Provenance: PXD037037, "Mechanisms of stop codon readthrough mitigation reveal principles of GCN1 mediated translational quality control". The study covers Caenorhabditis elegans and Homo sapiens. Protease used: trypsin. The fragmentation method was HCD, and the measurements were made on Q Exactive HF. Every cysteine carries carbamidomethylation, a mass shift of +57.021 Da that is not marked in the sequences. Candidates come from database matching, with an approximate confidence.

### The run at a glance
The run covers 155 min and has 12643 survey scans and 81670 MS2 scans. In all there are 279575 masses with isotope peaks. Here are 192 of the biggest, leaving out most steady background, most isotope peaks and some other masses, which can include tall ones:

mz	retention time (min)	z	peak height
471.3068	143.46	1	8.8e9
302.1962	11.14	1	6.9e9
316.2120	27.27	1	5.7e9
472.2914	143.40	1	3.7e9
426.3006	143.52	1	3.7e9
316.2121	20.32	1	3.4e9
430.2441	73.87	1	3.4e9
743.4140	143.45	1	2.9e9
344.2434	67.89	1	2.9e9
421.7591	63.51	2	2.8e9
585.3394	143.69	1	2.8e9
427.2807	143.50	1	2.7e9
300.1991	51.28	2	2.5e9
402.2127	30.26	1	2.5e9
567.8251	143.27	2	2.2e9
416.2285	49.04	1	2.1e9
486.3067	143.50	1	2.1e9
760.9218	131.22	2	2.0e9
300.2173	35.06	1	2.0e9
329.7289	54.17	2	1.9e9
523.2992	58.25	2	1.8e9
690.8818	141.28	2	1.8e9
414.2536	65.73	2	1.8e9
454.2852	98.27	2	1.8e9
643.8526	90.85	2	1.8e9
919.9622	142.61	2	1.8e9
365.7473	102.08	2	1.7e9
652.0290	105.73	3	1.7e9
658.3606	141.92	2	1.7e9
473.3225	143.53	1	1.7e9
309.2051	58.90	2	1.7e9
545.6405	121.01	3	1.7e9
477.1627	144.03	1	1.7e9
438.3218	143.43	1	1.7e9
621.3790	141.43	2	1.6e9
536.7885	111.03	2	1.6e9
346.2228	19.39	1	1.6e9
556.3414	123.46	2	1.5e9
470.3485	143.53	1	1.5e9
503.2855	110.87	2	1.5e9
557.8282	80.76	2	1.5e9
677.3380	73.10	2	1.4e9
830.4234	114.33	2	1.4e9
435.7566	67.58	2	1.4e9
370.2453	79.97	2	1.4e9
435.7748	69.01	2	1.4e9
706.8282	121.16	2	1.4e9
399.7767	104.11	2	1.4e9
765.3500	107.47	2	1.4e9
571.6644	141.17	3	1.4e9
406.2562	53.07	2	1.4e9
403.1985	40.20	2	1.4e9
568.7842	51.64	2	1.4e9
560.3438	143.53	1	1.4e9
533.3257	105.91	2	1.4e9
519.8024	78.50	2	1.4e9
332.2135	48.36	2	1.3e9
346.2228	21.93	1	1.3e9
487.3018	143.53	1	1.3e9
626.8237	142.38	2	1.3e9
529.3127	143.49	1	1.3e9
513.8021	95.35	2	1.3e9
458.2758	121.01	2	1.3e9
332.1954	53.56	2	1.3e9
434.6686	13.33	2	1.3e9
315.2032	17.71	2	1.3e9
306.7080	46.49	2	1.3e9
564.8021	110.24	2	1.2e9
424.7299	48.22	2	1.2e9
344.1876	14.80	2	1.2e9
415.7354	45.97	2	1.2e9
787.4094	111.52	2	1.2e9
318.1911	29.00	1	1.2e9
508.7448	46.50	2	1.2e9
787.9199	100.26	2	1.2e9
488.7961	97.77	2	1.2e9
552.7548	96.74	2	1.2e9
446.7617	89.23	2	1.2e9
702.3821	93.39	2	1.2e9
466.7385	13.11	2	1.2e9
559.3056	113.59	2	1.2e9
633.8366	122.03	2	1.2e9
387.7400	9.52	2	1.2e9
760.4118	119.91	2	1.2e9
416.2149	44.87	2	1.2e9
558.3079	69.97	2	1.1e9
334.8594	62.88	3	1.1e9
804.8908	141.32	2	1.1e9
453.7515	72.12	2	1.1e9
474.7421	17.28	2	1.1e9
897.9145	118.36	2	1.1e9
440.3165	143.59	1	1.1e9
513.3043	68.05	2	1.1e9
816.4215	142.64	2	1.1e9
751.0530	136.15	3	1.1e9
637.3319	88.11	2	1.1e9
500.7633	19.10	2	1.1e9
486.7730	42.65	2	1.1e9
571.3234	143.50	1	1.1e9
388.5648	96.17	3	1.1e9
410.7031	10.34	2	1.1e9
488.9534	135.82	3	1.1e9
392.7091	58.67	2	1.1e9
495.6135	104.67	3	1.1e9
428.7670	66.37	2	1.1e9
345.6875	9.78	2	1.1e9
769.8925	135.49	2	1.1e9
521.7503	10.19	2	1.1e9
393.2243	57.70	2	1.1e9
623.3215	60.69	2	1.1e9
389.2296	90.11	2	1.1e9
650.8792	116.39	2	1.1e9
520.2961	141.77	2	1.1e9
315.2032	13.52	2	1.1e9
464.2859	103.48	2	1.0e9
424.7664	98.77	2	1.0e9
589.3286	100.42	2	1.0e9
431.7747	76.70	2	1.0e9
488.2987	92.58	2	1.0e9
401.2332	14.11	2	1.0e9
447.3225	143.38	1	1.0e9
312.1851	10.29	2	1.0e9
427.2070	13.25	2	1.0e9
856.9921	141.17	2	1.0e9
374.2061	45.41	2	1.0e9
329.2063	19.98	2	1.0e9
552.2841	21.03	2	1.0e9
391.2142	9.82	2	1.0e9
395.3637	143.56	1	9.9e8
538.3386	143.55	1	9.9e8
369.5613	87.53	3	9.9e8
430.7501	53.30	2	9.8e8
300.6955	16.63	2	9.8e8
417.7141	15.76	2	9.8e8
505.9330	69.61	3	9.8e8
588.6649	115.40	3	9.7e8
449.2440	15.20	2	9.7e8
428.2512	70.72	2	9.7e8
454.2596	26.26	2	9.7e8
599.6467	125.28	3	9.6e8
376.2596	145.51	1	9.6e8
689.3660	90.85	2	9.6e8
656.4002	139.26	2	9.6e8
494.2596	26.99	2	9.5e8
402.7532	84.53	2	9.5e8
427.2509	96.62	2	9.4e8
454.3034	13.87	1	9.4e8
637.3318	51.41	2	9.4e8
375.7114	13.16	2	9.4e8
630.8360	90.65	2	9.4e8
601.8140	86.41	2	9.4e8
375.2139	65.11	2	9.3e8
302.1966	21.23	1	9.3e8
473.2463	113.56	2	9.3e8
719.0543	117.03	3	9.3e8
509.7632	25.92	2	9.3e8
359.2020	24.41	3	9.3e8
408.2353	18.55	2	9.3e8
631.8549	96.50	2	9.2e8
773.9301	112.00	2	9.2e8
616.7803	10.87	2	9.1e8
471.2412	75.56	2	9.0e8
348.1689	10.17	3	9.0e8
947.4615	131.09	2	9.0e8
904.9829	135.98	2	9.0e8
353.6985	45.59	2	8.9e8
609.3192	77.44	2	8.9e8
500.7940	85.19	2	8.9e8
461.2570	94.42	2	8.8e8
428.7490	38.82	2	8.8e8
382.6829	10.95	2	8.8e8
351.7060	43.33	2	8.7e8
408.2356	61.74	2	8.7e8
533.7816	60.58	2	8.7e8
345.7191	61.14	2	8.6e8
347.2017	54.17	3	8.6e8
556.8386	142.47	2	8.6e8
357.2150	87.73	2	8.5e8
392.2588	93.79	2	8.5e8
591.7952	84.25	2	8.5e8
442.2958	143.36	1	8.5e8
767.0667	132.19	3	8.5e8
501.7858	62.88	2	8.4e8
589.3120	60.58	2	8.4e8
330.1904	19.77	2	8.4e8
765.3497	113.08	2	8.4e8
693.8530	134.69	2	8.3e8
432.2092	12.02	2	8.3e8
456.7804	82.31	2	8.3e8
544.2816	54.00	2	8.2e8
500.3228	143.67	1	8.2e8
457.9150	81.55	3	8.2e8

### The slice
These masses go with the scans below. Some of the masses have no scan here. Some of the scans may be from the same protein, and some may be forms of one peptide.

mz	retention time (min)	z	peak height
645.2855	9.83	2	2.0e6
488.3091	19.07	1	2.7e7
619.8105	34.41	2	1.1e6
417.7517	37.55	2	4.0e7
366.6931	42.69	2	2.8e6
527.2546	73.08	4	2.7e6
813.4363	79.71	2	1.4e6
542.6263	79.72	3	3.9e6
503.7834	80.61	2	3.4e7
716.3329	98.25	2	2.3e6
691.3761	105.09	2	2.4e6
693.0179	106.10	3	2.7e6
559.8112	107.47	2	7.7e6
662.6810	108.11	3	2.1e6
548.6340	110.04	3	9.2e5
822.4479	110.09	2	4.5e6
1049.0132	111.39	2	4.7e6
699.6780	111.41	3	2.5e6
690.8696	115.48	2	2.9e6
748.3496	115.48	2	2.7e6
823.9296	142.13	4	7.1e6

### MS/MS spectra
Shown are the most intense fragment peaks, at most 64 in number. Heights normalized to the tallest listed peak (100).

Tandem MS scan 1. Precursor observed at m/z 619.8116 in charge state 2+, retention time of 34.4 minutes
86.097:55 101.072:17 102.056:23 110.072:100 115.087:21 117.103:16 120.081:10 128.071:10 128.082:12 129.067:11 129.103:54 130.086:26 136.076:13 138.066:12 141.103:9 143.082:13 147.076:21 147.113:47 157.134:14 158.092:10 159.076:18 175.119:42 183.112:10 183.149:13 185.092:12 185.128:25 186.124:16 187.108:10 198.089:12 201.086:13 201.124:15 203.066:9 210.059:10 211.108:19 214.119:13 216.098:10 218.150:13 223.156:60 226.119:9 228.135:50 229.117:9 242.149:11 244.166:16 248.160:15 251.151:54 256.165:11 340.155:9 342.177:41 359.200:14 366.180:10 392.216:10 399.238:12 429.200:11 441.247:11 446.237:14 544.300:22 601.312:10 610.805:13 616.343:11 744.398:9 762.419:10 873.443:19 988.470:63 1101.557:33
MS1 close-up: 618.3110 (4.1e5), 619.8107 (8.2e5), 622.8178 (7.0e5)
Proposed sequence: HLDEQGLSPSR
Match probability: 99%
Runners-up: n/a
Interpreted peaks: 86.097 -> L/I immonium; 101.072 -> Q immonium; 102.056 -> E immonium; 110.072 -> H immonium; 158.092 -> y1-NH3; 175.119 -> y1; 183.112 -> int LS-H2O; 185.092 -> int SP; 201.124 -> int LS; 223.156 -> a2; 229.117 -> int LD; 251.151 -> b2; 342.177 -> y3-NH3; 366.180 -> b3; 446.237 -> y4; 610.805 -> precursor-H2O(2+); 616.343 -> y6; 744.398 -> y7; 873.443 -> y8; 988.470 -> y9; 1101.557 -> y10

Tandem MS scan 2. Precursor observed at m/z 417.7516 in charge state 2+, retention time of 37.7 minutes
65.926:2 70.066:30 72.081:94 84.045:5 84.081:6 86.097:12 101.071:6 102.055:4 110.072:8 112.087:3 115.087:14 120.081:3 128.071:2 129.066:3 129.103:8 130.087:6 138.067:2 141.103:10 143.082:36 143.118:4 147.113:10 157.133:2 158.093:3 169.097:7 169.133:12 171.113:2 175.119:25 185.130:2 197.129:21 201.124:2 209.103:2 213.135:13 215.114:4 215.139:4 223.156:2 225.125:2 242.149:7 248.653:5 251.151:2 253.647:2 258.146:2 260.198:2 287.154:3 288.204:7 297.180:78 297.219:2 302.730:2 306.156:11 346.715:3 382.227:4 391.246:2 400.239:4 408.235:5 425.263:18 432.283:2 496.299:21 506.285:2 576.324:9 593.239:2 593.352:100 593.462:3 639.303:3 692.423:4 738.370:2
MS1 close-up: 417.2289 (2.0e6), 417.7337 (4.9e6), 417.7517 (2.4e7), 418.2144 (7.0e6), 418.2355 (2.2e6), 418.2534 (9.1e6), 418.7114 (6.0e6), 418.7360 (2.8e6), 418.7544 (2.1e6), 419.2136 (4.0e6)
Proposed sequence: QLPAHLR
Match probability: 35%
Runners-up: QLAPHLR (confidence 5%)
These differ by one swap of neighbours.
Interpreted peaks, taking the likeliest candidate: 70.066 -> P immonium; 84.045 -> Q-NH3 immonium; 86.097 -> L/I immonium; 101.071 -> a1; 110.072 -> H immonium; 112.087 -> R-NH3 immonium; 141.103 -> int PA-CO; 158.093 -> y1-NH3; 169.097 -> int PA; 175.119 -> y1; 209.103 -> int AH; 223.156 -> int HL-CO; 225.125 -> b2-NH3; 242.149 -> b2; 248.653 -> y4(2+); 251.151 -> int HL; 288.204 -> y2; 297.180 -> y5(2+); 306.156 -> int PAH; 408.235 -> y3-NH3; 425.263 -> y3; 496.299 -> y4; 576.324 -> y5-NH3; 593.352 -> y5

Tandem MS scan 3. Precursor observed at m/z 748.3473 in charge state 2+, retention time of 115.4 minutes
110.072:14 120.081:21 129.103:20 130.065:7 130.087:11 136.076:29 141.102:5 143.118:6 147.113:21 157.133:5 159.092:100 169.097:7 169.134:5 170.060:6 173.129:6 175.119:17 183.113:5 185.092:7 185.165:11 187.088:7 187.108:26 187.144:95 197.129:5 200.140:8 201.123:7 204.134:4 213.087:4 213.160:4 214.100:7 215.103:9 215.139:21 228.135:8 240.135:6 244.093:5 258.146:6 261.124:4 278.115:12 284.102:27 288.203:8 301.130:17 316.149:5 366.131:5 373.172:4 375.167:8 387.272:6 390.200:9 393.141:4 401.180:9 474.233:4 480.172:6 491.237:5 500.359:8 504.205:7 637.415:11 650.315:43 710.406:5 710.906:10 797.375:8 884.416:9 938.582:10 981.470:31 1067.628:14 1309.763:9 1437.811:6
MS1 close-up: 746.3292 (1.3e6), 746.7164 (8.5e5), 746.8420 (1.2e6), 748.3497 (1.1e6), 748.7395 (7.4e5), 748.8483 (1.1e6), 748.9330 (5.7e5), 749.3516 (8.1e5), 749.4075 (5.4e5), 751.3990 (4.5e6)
Proposed sequence: DVWNPSFPYNEK
Match probability: 99%
Runners-up: n/a
Interpreted peaks: 120.081 -> F immonium; 129.103 -> y1-H2O; 130.087 -> y1-NH3; 136.076 -> Y immonium; 147.113 -> y1; 159.092 -> W immonium; 185.092 -> int PS; 187.108 -> a2; 215.103 -> b2; 244.093 -> int NE; 258.146 -> y2-H2O; 261.124 -> int PY; 278.115 -> int YN; 301.130 -> int WN; 373.172 -> y3-NH3; 375.167 -> int PYN; 390.200 -> y3; 401.180 -> b3; 491.237 -> y8(2+); 650.315 -> y5; 797.375 -> y6; 884.416 -> y7; 981.470 -> y8

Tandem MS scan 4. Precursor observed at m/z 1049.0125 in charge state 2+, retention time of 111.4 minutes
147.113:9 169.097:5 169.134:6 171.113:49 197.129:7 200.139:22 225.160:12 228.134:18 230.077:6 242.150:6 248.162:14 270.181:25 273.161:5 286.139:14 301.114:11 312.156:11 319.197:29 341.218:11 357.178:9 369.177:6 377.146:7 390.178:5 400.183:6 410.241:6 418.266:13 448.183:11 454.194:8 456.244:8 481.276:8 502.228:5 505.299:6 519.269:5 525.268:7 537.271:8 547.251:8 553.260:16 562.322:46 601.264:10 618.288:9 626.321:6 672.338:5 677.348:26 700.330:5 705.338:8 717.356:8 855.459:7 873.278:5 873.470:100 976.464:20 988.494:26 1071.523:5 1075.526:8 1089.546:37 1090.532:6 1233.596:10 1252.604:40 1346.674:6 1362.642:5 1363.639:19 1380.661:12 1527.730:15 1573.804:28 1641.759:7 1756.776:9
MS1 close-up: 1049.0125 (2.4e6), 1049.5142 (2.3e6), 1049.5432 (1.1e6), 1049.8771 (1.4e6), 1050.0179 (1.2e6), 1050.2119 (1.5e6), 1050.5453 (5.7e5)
Proposed sequence: VAVADNFQYTDPVDGSVATK
Match probability: 99%
Runners-up: n/a
Interpreted peaks: 147.113 -> y1; 169.134 -> int PV-CO; 171.113 -> b2; 197.129 -> int PV; 230.077 -> int DN; 242.150 -> int AVA; 248.162 -> y2; 270.181 -> b3; 286.139 -> int VAD; 301.114 -> int ADN; 312.156 -> int DPV; 319.197 -> y3; 341.218 -> b4; 357.178 -> int AVAD; 369.177 -> int PVDG; 377.146 -> int DNF; 390.178 -> int NFQ; 400.183 -> int VADN; 418.266 -> y4; 448.183 -> int ADNF; 456.244 -> b5; 505.299 -> y5; 553.260 -> b6-NH3; 562.322 -> y6; 618.288 -> y12-NH3(2+); 677.348 -> y7; 700.330 -> b7-NH3; 717.356 -> b7; 855.459 -> y9-H2O; 873.470 -> y9; 988.494 -> y10; 1071.523 -> y11-H2O; 1089.546 -> y11; 1252.604 -> y12; 1362.642 -> y13-H2O; 1363.639 -> y13-NH3; 1380.661 -> y13; 1527.730 -> y14; 1641.759 -> y15

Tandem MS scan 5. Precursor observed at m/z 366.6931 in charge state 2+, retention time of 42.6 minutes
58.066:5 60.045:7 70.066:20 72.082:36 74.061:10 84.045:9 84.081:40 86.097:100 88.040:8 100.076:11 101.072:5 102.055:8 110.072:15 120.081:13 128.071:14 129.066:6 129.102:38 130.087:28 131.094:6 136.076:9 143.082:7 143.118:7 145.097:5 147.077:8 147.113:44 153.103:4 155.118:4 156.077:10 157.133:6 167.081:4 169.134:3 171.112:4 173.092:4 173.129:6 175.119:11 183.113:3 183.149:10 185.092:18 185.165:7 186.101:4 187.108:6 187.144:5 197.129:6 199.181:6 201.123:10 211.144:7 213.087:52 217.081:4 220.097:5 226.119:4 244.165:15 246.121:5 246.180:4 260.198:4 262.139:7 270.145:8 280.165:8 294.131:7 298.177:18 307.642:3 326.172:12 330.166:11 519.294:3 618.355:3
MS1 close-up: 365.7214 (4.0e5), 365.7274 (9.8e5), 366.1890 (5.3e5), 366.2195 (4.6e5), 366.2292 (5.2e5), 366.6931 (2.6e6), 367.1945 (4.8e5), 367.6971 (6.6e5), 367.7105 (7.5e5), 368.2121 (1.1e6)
Proposed sequence: no confident match

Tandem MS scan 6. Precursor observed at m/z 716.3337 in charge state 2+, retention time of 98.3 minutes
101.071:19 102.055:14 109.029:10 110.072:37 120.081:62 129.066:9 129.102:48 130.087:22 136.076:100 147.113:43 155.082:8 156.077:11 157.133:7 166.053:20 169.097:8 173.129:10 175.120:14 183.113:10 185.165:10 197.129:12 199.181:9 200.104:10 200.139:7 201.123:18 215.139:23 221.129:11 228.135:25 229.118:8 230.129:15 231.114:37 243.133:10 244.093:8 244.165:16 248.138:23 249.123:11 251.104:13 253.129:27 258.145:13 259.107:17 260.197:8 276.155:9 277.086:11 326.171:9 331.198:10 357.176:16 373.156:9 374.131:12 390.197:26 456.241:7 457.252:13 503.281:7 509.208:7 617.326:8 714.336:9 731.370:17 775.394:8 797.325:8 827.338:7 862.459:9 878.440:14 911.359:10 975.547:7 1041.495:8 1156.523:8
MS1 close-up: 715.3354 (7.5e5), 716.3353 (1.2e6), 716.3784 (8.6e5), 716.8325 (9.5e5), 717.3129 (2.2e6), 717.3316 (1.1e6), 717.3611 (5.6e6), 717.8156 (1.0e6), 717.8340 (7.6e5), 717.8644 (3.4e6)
Proposed sequence: QFDYFNNINEK
Match probability: 99%
Runners-up: n/a
Interpreted peaks: 101.071 -> a1; 102.055 -> E immonium; 120.081 -> F immonium; 129.102 -> y1-H2O; 130.087 -> y1-NH3; 136.076 -> Y immonium; 147.113 -> y1; 200.139 -> int NI-CO; 228.135 -> int NI; 244.093 -> int NE; 248.138 -> a2; 258.145 -> y2-H2O; 259.107 -> b2-NH3; 276.155 -> y2; 357.176 -> y6-H2O(2+); 373.156 -> b3-H2O; 374.131 -> b3-NH3; 390.197 -> y3; 503.281 -> y4; 617.326 -> y5; 714.336 -> y6-NH3; 731.370 -> y6; 797.325 -> b6-H2O; 878.440 -> y7; 911.359 -> b7-H2O; 1041.495 -> y8; 1156.523 -> b9

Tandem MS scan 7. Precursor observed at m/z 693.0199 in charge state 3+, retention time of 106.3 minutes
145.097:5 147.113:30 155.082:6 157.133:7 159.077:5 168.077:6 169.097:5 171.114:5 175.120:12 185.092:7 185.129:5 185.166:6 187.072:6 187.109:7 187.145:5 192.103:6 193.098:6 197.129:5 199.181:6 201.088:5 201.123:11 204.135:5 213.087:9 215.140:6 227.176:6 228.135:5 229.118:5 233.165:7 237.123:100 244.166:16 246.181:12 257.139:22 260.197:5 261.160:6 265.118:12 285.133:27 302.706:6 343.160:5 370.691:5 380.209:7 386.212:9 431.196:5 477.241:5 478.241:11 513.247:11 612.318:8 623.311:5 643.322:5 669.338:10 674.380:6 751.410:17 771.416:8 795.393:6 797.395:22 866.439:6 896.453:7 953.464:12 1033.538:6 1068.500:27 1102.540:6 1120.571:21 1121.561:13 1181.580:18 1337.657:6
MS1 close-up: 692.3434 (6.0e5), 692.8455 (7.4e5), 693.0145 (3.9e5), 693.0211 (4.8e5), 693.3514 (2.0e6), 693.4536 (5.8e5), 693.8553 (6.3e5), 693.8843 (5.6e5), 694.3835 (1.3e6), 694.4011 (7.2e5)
Proposed sequence: HFIDVGAGVIDSDYRGEVK
Match probability: 99%
Runners-up: n/a
Interpreted peaks: 147.113 -> y1; 228.135 -> int VGA; 246.181 -> y2; 257.139 -> a2; 285.133 -> b2; 343.160 -> int DVGA; 370.691 -> b7(2+); 380.209 -> b3-H2O; 477.241 -> y8(2+); 513.247 -> b4; 612.318 -> b5; 669.338 -> b6; 751.410 -> y6; 797.395 -> b8; 866.439 -> y7; 896.453 -> b9; 953.464 -> y8; 1068.500 -> y9; 1181.580 -> y10; 1337.657 -> y12

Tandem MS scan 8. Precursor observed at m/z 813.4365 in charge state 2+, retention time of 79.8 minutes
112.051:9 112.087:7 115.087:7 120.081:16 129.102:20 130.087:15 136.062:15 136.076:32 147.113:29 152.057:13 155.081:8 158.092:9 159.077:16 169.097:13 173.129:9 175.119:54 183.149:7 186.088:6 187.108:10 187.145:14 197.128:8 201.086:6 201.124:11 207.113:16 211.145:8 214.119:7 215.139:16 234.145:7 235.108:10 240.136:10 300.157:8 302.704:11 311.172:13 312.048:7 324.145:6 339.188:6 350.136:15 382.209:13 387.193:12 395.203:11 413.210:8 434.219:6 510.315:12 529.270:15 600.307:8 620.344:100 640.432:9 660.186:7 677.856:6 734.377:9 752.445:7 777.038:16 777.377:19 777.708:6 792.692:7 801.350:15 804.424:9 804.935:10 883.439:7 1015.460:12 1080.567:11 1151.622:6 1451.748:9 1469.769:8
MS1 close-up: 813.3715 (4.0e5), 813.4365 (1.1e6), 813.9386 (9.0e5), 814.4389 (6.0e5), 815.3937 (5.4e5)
Proposed sequence: SAIDAAAQEELPVRR
Match probability: 99%
Runners-up: n/a
Interpreted peaks: 112.087 -> R-NH3 immonium; 158.092 -> y1-NH3; 159.077 -> b2; 175.119 -> y1; 214.119 -> int AAA; 300.157 -> int AID; 387.193 -> b4; 510.315 -> y4-NH3; 529.270 -> b6; 600.307 -> b7; 620.344 -> y11(2+); 640.432 -> y5; 677.856 -> y12(2+); 752.445 -> y6-NH3; 804.424 -> precursor-H2O(2+); 804.935 -> precursor-NH3(2+); 1080.567 -> y9-NH3; 1151.622 -> y10-NH3; 1451.748 -> b14

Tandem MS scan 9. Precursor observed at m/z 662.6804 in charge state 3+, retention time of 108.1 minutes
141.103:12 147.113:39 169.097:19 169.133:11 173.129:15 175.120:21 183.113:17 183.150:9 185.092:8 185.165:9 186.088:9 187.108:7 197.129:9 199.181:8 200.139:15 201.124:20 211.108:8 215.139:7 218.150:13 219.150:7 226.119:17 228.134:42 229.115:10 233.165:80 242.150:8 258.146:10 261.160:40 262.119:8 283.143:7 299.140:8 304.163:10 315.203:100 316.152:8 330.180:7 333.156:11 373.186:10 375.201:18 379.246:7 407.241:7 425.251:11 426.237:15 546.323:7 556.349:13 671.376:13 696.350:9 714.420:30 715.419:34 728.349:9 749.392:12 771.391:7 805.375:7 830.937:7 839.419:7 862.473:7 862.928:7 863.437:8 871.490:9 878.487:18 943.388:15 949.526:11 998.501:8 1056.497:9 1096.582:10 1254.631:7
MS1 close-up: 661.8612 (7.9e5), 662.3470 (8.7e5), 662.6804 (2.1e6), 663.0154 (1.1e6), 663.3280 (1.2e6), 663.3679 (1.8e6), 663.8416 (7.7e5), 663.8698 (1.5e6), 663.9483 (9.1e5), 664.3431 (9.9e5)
Proposed sequence: IFVGLHGM(ox)NESLDIQPAK isolated at M+1
Match probability: 85%
Runners-up: n/a
Interpreted peaks: 147.113 -> y1; 200.139 -> y2-H2O; 201.124 -> y2-NH3; 218.150 -> y2; 233.165 -> a2; 261.160 -> b2; 304.163 -> int FVG; 315.203 -> y3; 316.152 -> int SLD; 407.241 -> int VGLH; 425.251 -> y4-H2O; 426.237 -> y4-NH3; 556.349 -> y5; 671.376 -> y6; 696.350 -> y13-CH4SO(2+); 728.349 -> y13(2+); 830.937 -> y16-CH4SO(2+); 862.928 -> y16(2+); 863.437 -> y16(2+) M+1; 871.490 -> y8; 1254.631 -> y12-CH4SO

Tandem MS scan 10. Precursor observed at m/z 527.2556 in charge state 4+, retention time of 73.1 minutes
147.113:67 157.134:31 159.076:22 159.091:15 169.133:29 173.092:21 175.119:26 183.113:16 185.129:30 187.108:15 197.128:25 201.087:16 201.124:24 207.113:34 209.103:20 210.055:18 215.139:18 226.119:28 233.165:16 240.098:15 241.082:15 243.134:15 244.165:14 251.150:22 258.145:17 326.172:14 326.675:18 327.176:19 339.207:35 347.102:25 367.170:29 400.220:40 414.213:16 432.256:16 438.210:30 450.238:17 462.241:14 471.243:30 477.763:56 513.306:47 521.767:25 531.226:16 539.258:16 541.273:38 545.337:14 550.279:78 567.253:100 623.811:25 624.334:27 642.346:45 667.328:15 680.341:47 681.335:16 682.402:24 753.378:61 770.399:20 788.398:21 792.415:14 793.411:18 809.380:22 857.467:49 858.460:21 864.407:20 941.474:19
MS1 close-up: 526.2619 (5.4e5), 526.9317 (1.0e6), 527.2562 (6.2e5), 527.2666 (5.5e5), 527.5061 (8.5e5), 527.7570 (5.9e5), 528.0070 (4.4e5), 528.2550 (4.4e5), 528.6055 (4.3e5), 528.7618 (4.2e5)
Proposed sequence: IAICGEESFGTGSDHIREK
Match probability: 99%
Runners-up: n/a
Interpreted peaks: 147.113 -> y1; 157.134 -> a2; 185.129 -> b2; 258.145 -> y2-H2O; 347.102 -> int CGE; 432.256 -> y3; 462.241 -> y8-H2O(2+); 471.243 -> y8(2+); 521.767 -> y9(2+); 541.273 -> y10-H2O(2+); 545.337 -> y4; 550.279 -> y10(2+); 623.811 -> y11(2+); 667.328 -> y12(2+); 682.402 -> y5; 941.474 -> y8

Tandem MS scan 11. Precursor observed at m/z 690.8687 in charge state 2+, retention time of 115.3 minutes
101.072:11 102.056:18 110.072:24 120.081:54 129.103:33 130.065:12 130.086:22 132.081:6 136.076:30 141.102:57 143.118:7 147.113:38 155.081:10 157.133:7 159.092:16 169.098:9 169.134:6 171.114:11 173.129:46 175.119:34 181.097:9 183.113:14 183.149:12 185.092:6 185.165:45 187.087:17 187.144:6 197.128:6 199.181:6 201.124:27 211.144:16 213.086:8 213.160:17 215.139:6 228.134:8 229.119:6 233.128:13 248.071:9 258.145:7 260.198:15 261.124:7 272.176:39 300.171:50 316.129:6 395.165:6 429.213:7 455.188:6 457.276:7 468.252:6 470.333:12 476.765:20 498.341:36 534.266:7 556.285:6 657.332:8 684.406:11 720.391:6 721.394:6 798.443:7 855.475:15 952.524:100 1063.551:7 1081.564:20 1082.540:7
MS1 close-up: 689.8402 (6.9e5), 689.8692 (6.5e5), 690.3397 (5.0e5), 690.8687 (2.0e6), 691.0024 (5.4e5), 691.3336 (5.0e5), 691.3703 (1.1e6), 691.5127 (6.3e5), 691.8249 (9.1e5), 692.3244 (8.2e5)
Proposed sequence: LWEPGNGEPLIR
Match probability: 99%
Runners-up: n/a
Interpreted peaks: 102.056 -> E immonium; 159.092 -> W immonium; 175.119 -> y1; 272.176 -> a2; 300.171 -> b2; 429.213 -> b3; 455.188 -> int PGNGE; 468.252 -> y9-NH3(2+); 476.765 -> y9(2+); 498.341 -> y4; 684.406 -> y6; 798.443 -> y7; 855.475 -> y8; 952.524 -> y9; 1063.551 -> y10-H2O; 1081.564 -> y10

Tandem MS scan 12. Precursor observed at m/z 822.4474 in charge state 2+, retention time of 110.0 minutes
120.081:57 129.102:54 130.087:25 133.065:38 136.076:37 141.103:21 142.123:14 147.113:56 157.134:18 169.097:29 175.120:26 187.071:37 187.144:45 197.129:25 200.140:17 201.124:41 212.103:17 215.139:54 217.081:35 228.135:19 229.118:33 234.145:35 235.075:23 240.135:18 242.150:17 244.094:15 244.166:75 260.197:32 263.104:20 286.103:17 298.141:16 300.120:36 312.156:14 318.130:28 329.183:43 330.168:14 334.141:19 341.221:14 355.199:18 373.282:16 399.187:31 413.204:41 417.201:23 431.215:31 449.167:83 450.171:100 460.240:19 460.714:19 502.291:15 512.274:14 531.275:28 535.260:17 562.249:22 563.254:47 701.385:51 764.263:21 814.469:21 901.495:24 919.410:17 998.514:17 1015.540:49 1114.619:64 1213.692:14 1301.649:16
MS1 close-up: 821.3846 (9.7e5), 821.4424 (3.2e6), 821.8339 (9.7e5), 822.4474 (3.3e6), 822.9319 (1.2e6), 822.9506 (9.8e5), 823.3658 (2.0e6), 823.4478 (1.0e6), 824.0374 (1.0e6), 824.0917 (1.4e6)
Proposed sequence: ITDTVVNSIGLASEPK
Match probability: 99%
Runners-up: n/a
Interpreted peaks: 129.102 -> y1-H2O; 130.087 -> y1-NH3; 147.113 -> y1; 187.144 -> a2; 197.129 -> b2-H2O; 215.139 -> b2; 242.150 -> int GLA; 244.166 -> y2; 300.120 -> int TDT-H2O; 312.156 -> b3-H2O; 318.130 -> int TDT; 329.183 -> int GLAS; 330.168 -> b3; 355.199 -> y3-H2O; 413.204 -> b4-H2O; 417.201 -> int TDTV; 431.215 -> b4; 460.240 -> y4; 512.274 -> b5-H2O; 531.275 -> y5; 701.385 -> y7; 814.469 -> y8; 901.495 -> y9; 998.514 -> y10-NH3; 1015.540 -> y10; 1114.619 -> y11; 1213.692 -> y12

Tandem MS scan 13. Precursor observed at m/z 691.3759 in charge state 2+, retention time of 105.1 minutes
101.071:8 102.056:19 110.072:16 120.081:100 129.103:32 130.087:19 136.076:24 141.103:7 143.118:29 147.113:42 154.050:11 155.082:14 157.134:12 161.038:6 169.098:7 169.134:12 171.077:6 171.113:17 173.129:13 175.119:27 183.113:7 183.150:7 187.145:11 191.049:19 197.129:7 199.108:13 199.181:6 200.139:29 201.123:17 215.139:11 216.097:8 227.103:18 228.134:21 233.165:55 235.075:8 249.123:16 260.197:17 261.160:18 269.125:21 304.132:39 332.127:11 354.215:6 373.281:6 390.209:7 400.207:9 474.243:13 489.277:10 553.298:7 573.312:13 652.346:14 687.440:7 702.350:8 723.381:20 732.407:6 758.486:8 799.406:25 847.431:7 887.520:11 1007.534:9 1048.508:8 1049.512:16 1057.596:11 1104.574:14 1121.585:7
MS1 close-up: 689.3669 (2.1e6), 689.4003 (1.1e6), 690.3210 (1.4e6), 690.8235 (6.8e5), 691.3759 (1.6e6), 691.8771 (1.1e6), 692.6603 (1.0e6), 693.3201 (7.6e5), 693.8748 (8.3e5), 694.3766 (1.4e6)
Proposed sequence: FLSM(ox)EATNVIIK
Match probability: 99%
Runners-up: n/a
Interpreted peaks: 102.056 -> E immonium; 120.081 -> F immonium; 129.103 -> y1-H2O; 130.087 -> y1-NH3; 147.113 -> y1; 233.165 -> a2; 260.197 -> y2; 261.160 -> b2; 373.281 -> y3; 687.440 -> y6; 887.520 -> y8; 1057.596 -> y10-CH4SO; 1121.585 -> y10

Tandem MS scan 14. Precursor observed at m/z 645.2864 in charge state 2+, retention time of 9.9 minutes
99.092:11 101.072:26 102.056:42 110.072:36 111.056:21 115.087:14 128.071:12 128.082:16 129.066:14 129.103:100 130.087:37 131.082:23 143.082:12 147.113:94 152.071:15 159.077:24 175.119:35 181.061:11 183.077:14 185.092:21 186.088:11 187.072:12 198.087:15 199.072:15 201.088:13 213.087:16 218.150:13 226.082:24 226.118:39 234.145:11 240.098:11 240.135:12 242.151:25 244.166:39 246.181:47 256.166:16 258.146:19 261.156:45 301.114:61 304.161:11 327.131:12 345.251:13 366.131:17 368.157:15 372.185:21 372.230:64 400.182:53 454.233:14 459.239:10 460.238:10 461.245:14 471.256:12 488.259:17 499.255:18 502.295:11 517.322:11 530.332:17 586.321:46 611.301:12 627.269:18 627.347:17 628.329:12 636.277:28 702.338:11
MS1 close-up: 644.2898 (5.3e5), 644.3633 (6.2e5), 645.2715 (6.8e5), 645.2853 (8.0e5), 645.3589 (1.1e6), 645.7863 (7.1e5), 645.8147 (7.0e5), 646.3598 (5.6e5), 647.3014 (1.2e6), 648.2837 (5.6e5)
Proposed sequence: QNESENSEPQK
Match probability: 40%
Runners-up: n/a
Interpreted peaks: 101.072 -> a1; 102.056 -> E immonium; 129.103 -> y1-H2O; 130.087 -> y1-NH3; 147.113 -> y1; 226.082 -> b2-NH3; 258.146 -> y2-NH3; 372.230 -> y3; 636.277 -> precursor-H2O(2+); 702.338 -> y6

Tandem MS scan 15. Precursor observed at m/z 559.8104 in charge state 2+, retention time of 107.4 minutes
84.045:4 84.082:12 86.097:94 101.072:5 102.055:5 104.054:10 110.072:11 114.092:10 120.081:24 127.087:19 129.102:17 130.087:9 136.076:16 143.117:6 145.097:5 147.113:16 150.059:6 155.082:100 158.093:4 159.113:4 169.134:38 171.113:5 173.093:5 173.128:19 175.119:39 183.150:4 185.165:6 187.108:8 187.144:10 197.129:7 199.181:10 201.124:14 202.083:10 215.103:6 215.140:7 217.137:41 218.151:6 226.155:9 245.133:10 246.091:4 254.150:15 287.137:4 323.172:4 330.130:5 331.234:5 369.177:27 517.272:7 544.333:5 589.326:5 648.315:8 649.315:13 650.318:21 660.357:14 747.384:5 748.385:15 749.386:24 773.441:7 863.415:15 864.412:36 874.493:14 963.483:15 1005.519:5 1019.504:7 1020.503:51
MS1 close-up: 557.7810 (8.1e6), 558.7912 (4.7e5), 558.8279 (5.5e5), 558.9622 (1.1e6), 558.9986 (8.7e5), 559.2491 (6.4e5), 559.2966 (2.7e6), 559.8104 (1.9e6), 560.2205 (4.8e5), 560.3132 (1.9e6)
Proposed sequence: IMTLAEELAK
Match probability: 99%
Runners-up: n/a
Interpreted peaks: 84.045 -> E-H2O immonium; 84.082 -> K-NH3 immonium; 86.097 -> L/I immonium; 102.055 -> E immonium; 104.054 -> M immonium; 129.102 -> y1-H2O; 130.087 -> y1-NH3; 147.113 -> y1; 201.124 -> y2-NH3; 217.137 -> a2; 218.151 -> y2; 245.133 -> b2; 330.130 -> int AEE; 331.234 -> y3; 589.326 -> y5; 660.357 -> y6; 773.441 -> y7; 874.493 -> y8

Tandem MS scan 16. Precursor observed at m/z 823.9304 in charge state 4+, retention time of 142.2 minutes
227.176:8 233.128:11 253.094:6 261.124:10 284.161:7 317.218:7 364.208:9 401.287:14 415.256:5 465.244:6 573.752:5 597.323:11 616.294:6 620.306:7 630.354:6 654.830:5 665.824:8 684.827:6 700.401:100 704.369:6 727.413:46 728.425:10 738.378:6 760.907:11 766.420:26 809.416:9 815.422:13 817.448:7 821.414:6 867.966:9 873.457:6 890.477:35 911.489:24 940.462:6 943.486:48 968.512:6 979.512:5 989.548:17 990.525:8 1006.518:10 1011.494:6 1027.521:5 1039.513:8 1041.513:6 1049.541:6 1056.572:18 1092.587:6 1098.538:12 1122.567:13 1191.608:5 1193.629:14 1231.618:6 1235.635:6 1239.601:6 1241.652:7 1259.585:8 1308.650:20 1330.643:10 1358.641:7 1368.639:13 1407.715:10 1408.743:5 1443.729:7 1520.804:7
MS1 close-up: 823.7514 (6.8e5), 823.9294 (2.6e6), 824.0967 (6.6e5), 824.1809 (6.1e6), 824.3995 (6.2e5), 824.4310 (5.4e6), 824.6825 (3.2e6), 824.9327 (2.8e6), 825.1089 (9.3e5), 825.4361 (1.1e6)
Proposed sequence: VLLDSM(ox)HGATGPYISTILVDHLGADPSDLLR
Match probability: 99%
Runners-up: n/a
Interpreted peaks: 227.176 -> int LL; 233.128 -> int PY-CO; 253.094 -> int DH; 261.124 -> int PY; 401.287 -> y3; 415.256 -> int ISTI; 465.244 -> int LVDH; 597.323 -> y11(2+); 654.830 -> y12(2+); 700.401 -> y6; 704.369 -> y13(2+); 760.907 -> y14(2+); 815.422 -> y7; 817.448 -> y15(2+); 821.414 -> b16-H2O(2+); 867.966 -> y16(2+); 873.457 -> y25(3+); 911.489 -> y17(2+); 940.462 -> b9; 943.486 -> y9; 1027.521 -> y29(3+); 1041.513 -> b10; 1056.572 -> y10; 1098.538 -> b11; 1193.629 -> y11; 1308.650 -> y12; 1330.643 -> a13; 1358.641 -> b13; 1407.715 -> y13; 1520.804 -> y14

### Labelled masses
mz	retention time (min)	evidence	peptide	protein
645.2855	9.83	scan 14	QNESENSEPQK (only a guess)	K02D10.1, if the peptide is right
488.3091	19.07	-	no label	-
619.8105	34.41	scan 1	HLDEQGLSPSR	RIIa domain-containing protein (Q20199)
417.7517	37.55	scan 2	QLPAHLR (only a guess)	-
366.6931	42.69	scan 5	no label	-
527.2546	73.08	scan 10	IAICGEESFGTGSDHIREK	pgm-1
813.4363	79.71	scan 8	SAIDAAAQEELPVRR	cash-1
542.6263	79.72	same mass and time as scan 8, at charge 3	SAIDAAAQEELPVRR	cash-1
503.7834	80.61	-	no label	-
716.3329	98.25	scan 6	QFDYFNNINEK	hpo-35
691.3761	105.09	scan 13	FLSM(ox)EATNVIIK	pgm-1
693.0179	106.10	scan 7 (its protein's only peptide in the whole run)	HFIDVGAGVIDSDYRGEVK	dut-1 (rests on one peptide)
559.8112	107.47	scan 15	IMTLAEELAK	mans-2
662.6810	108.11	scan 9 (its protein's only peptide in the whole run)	IFVGLHGM(ox)NESLDIQPAK isolated at M+1	aqp-8 (rests on one peptide)
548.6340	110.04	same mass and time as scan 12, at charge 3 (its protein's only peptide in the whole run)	ITDTVVNSIGLASEPK	sago-1 (rests on one peptide)
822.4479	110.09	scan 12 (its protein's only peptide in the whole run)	ITDTVVNSIGLASEPK	sago-1 (rests on one peptide)
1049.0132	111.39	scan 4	VAVADNFQYTDPVDGSVATK	pgm-1
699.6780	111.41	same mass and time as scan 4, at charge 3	VAVADNFQYTDPVDGSVATK	pgm-1
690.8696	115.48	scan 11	LWEPGNGEPLIR	cash-1
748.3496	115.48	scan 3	DVWNPSFPYNEK	hpo-35
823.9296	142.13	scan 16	VLLDSM(ox)HGATGPYISTILVDHLGADPSDLLR	pgm-1

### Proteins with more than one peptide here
- Scans 3 and 6: 2 peptides of PB1 domain-containing protein (hpo-35, Q93726). These scans cover residues 294-305 and 390-400 of its 738 residues.
- Scans 4, 10, 13 and 16: 4 peptides of phosphoglucomutase (alpha-D-glucose-1,6-bisphosphate-dependent) (pgm-1, Q21742). These scans cover residues 65-76, 226-256, 377-395 and 472-491 of its 568 residues.
- Scans 8 and 11: 2 peptides of Striatin N-terminal domain-containing protein (cash-1, A0A486WY88). These scans cover residues 290-304 and 495-506 of its 681 residues.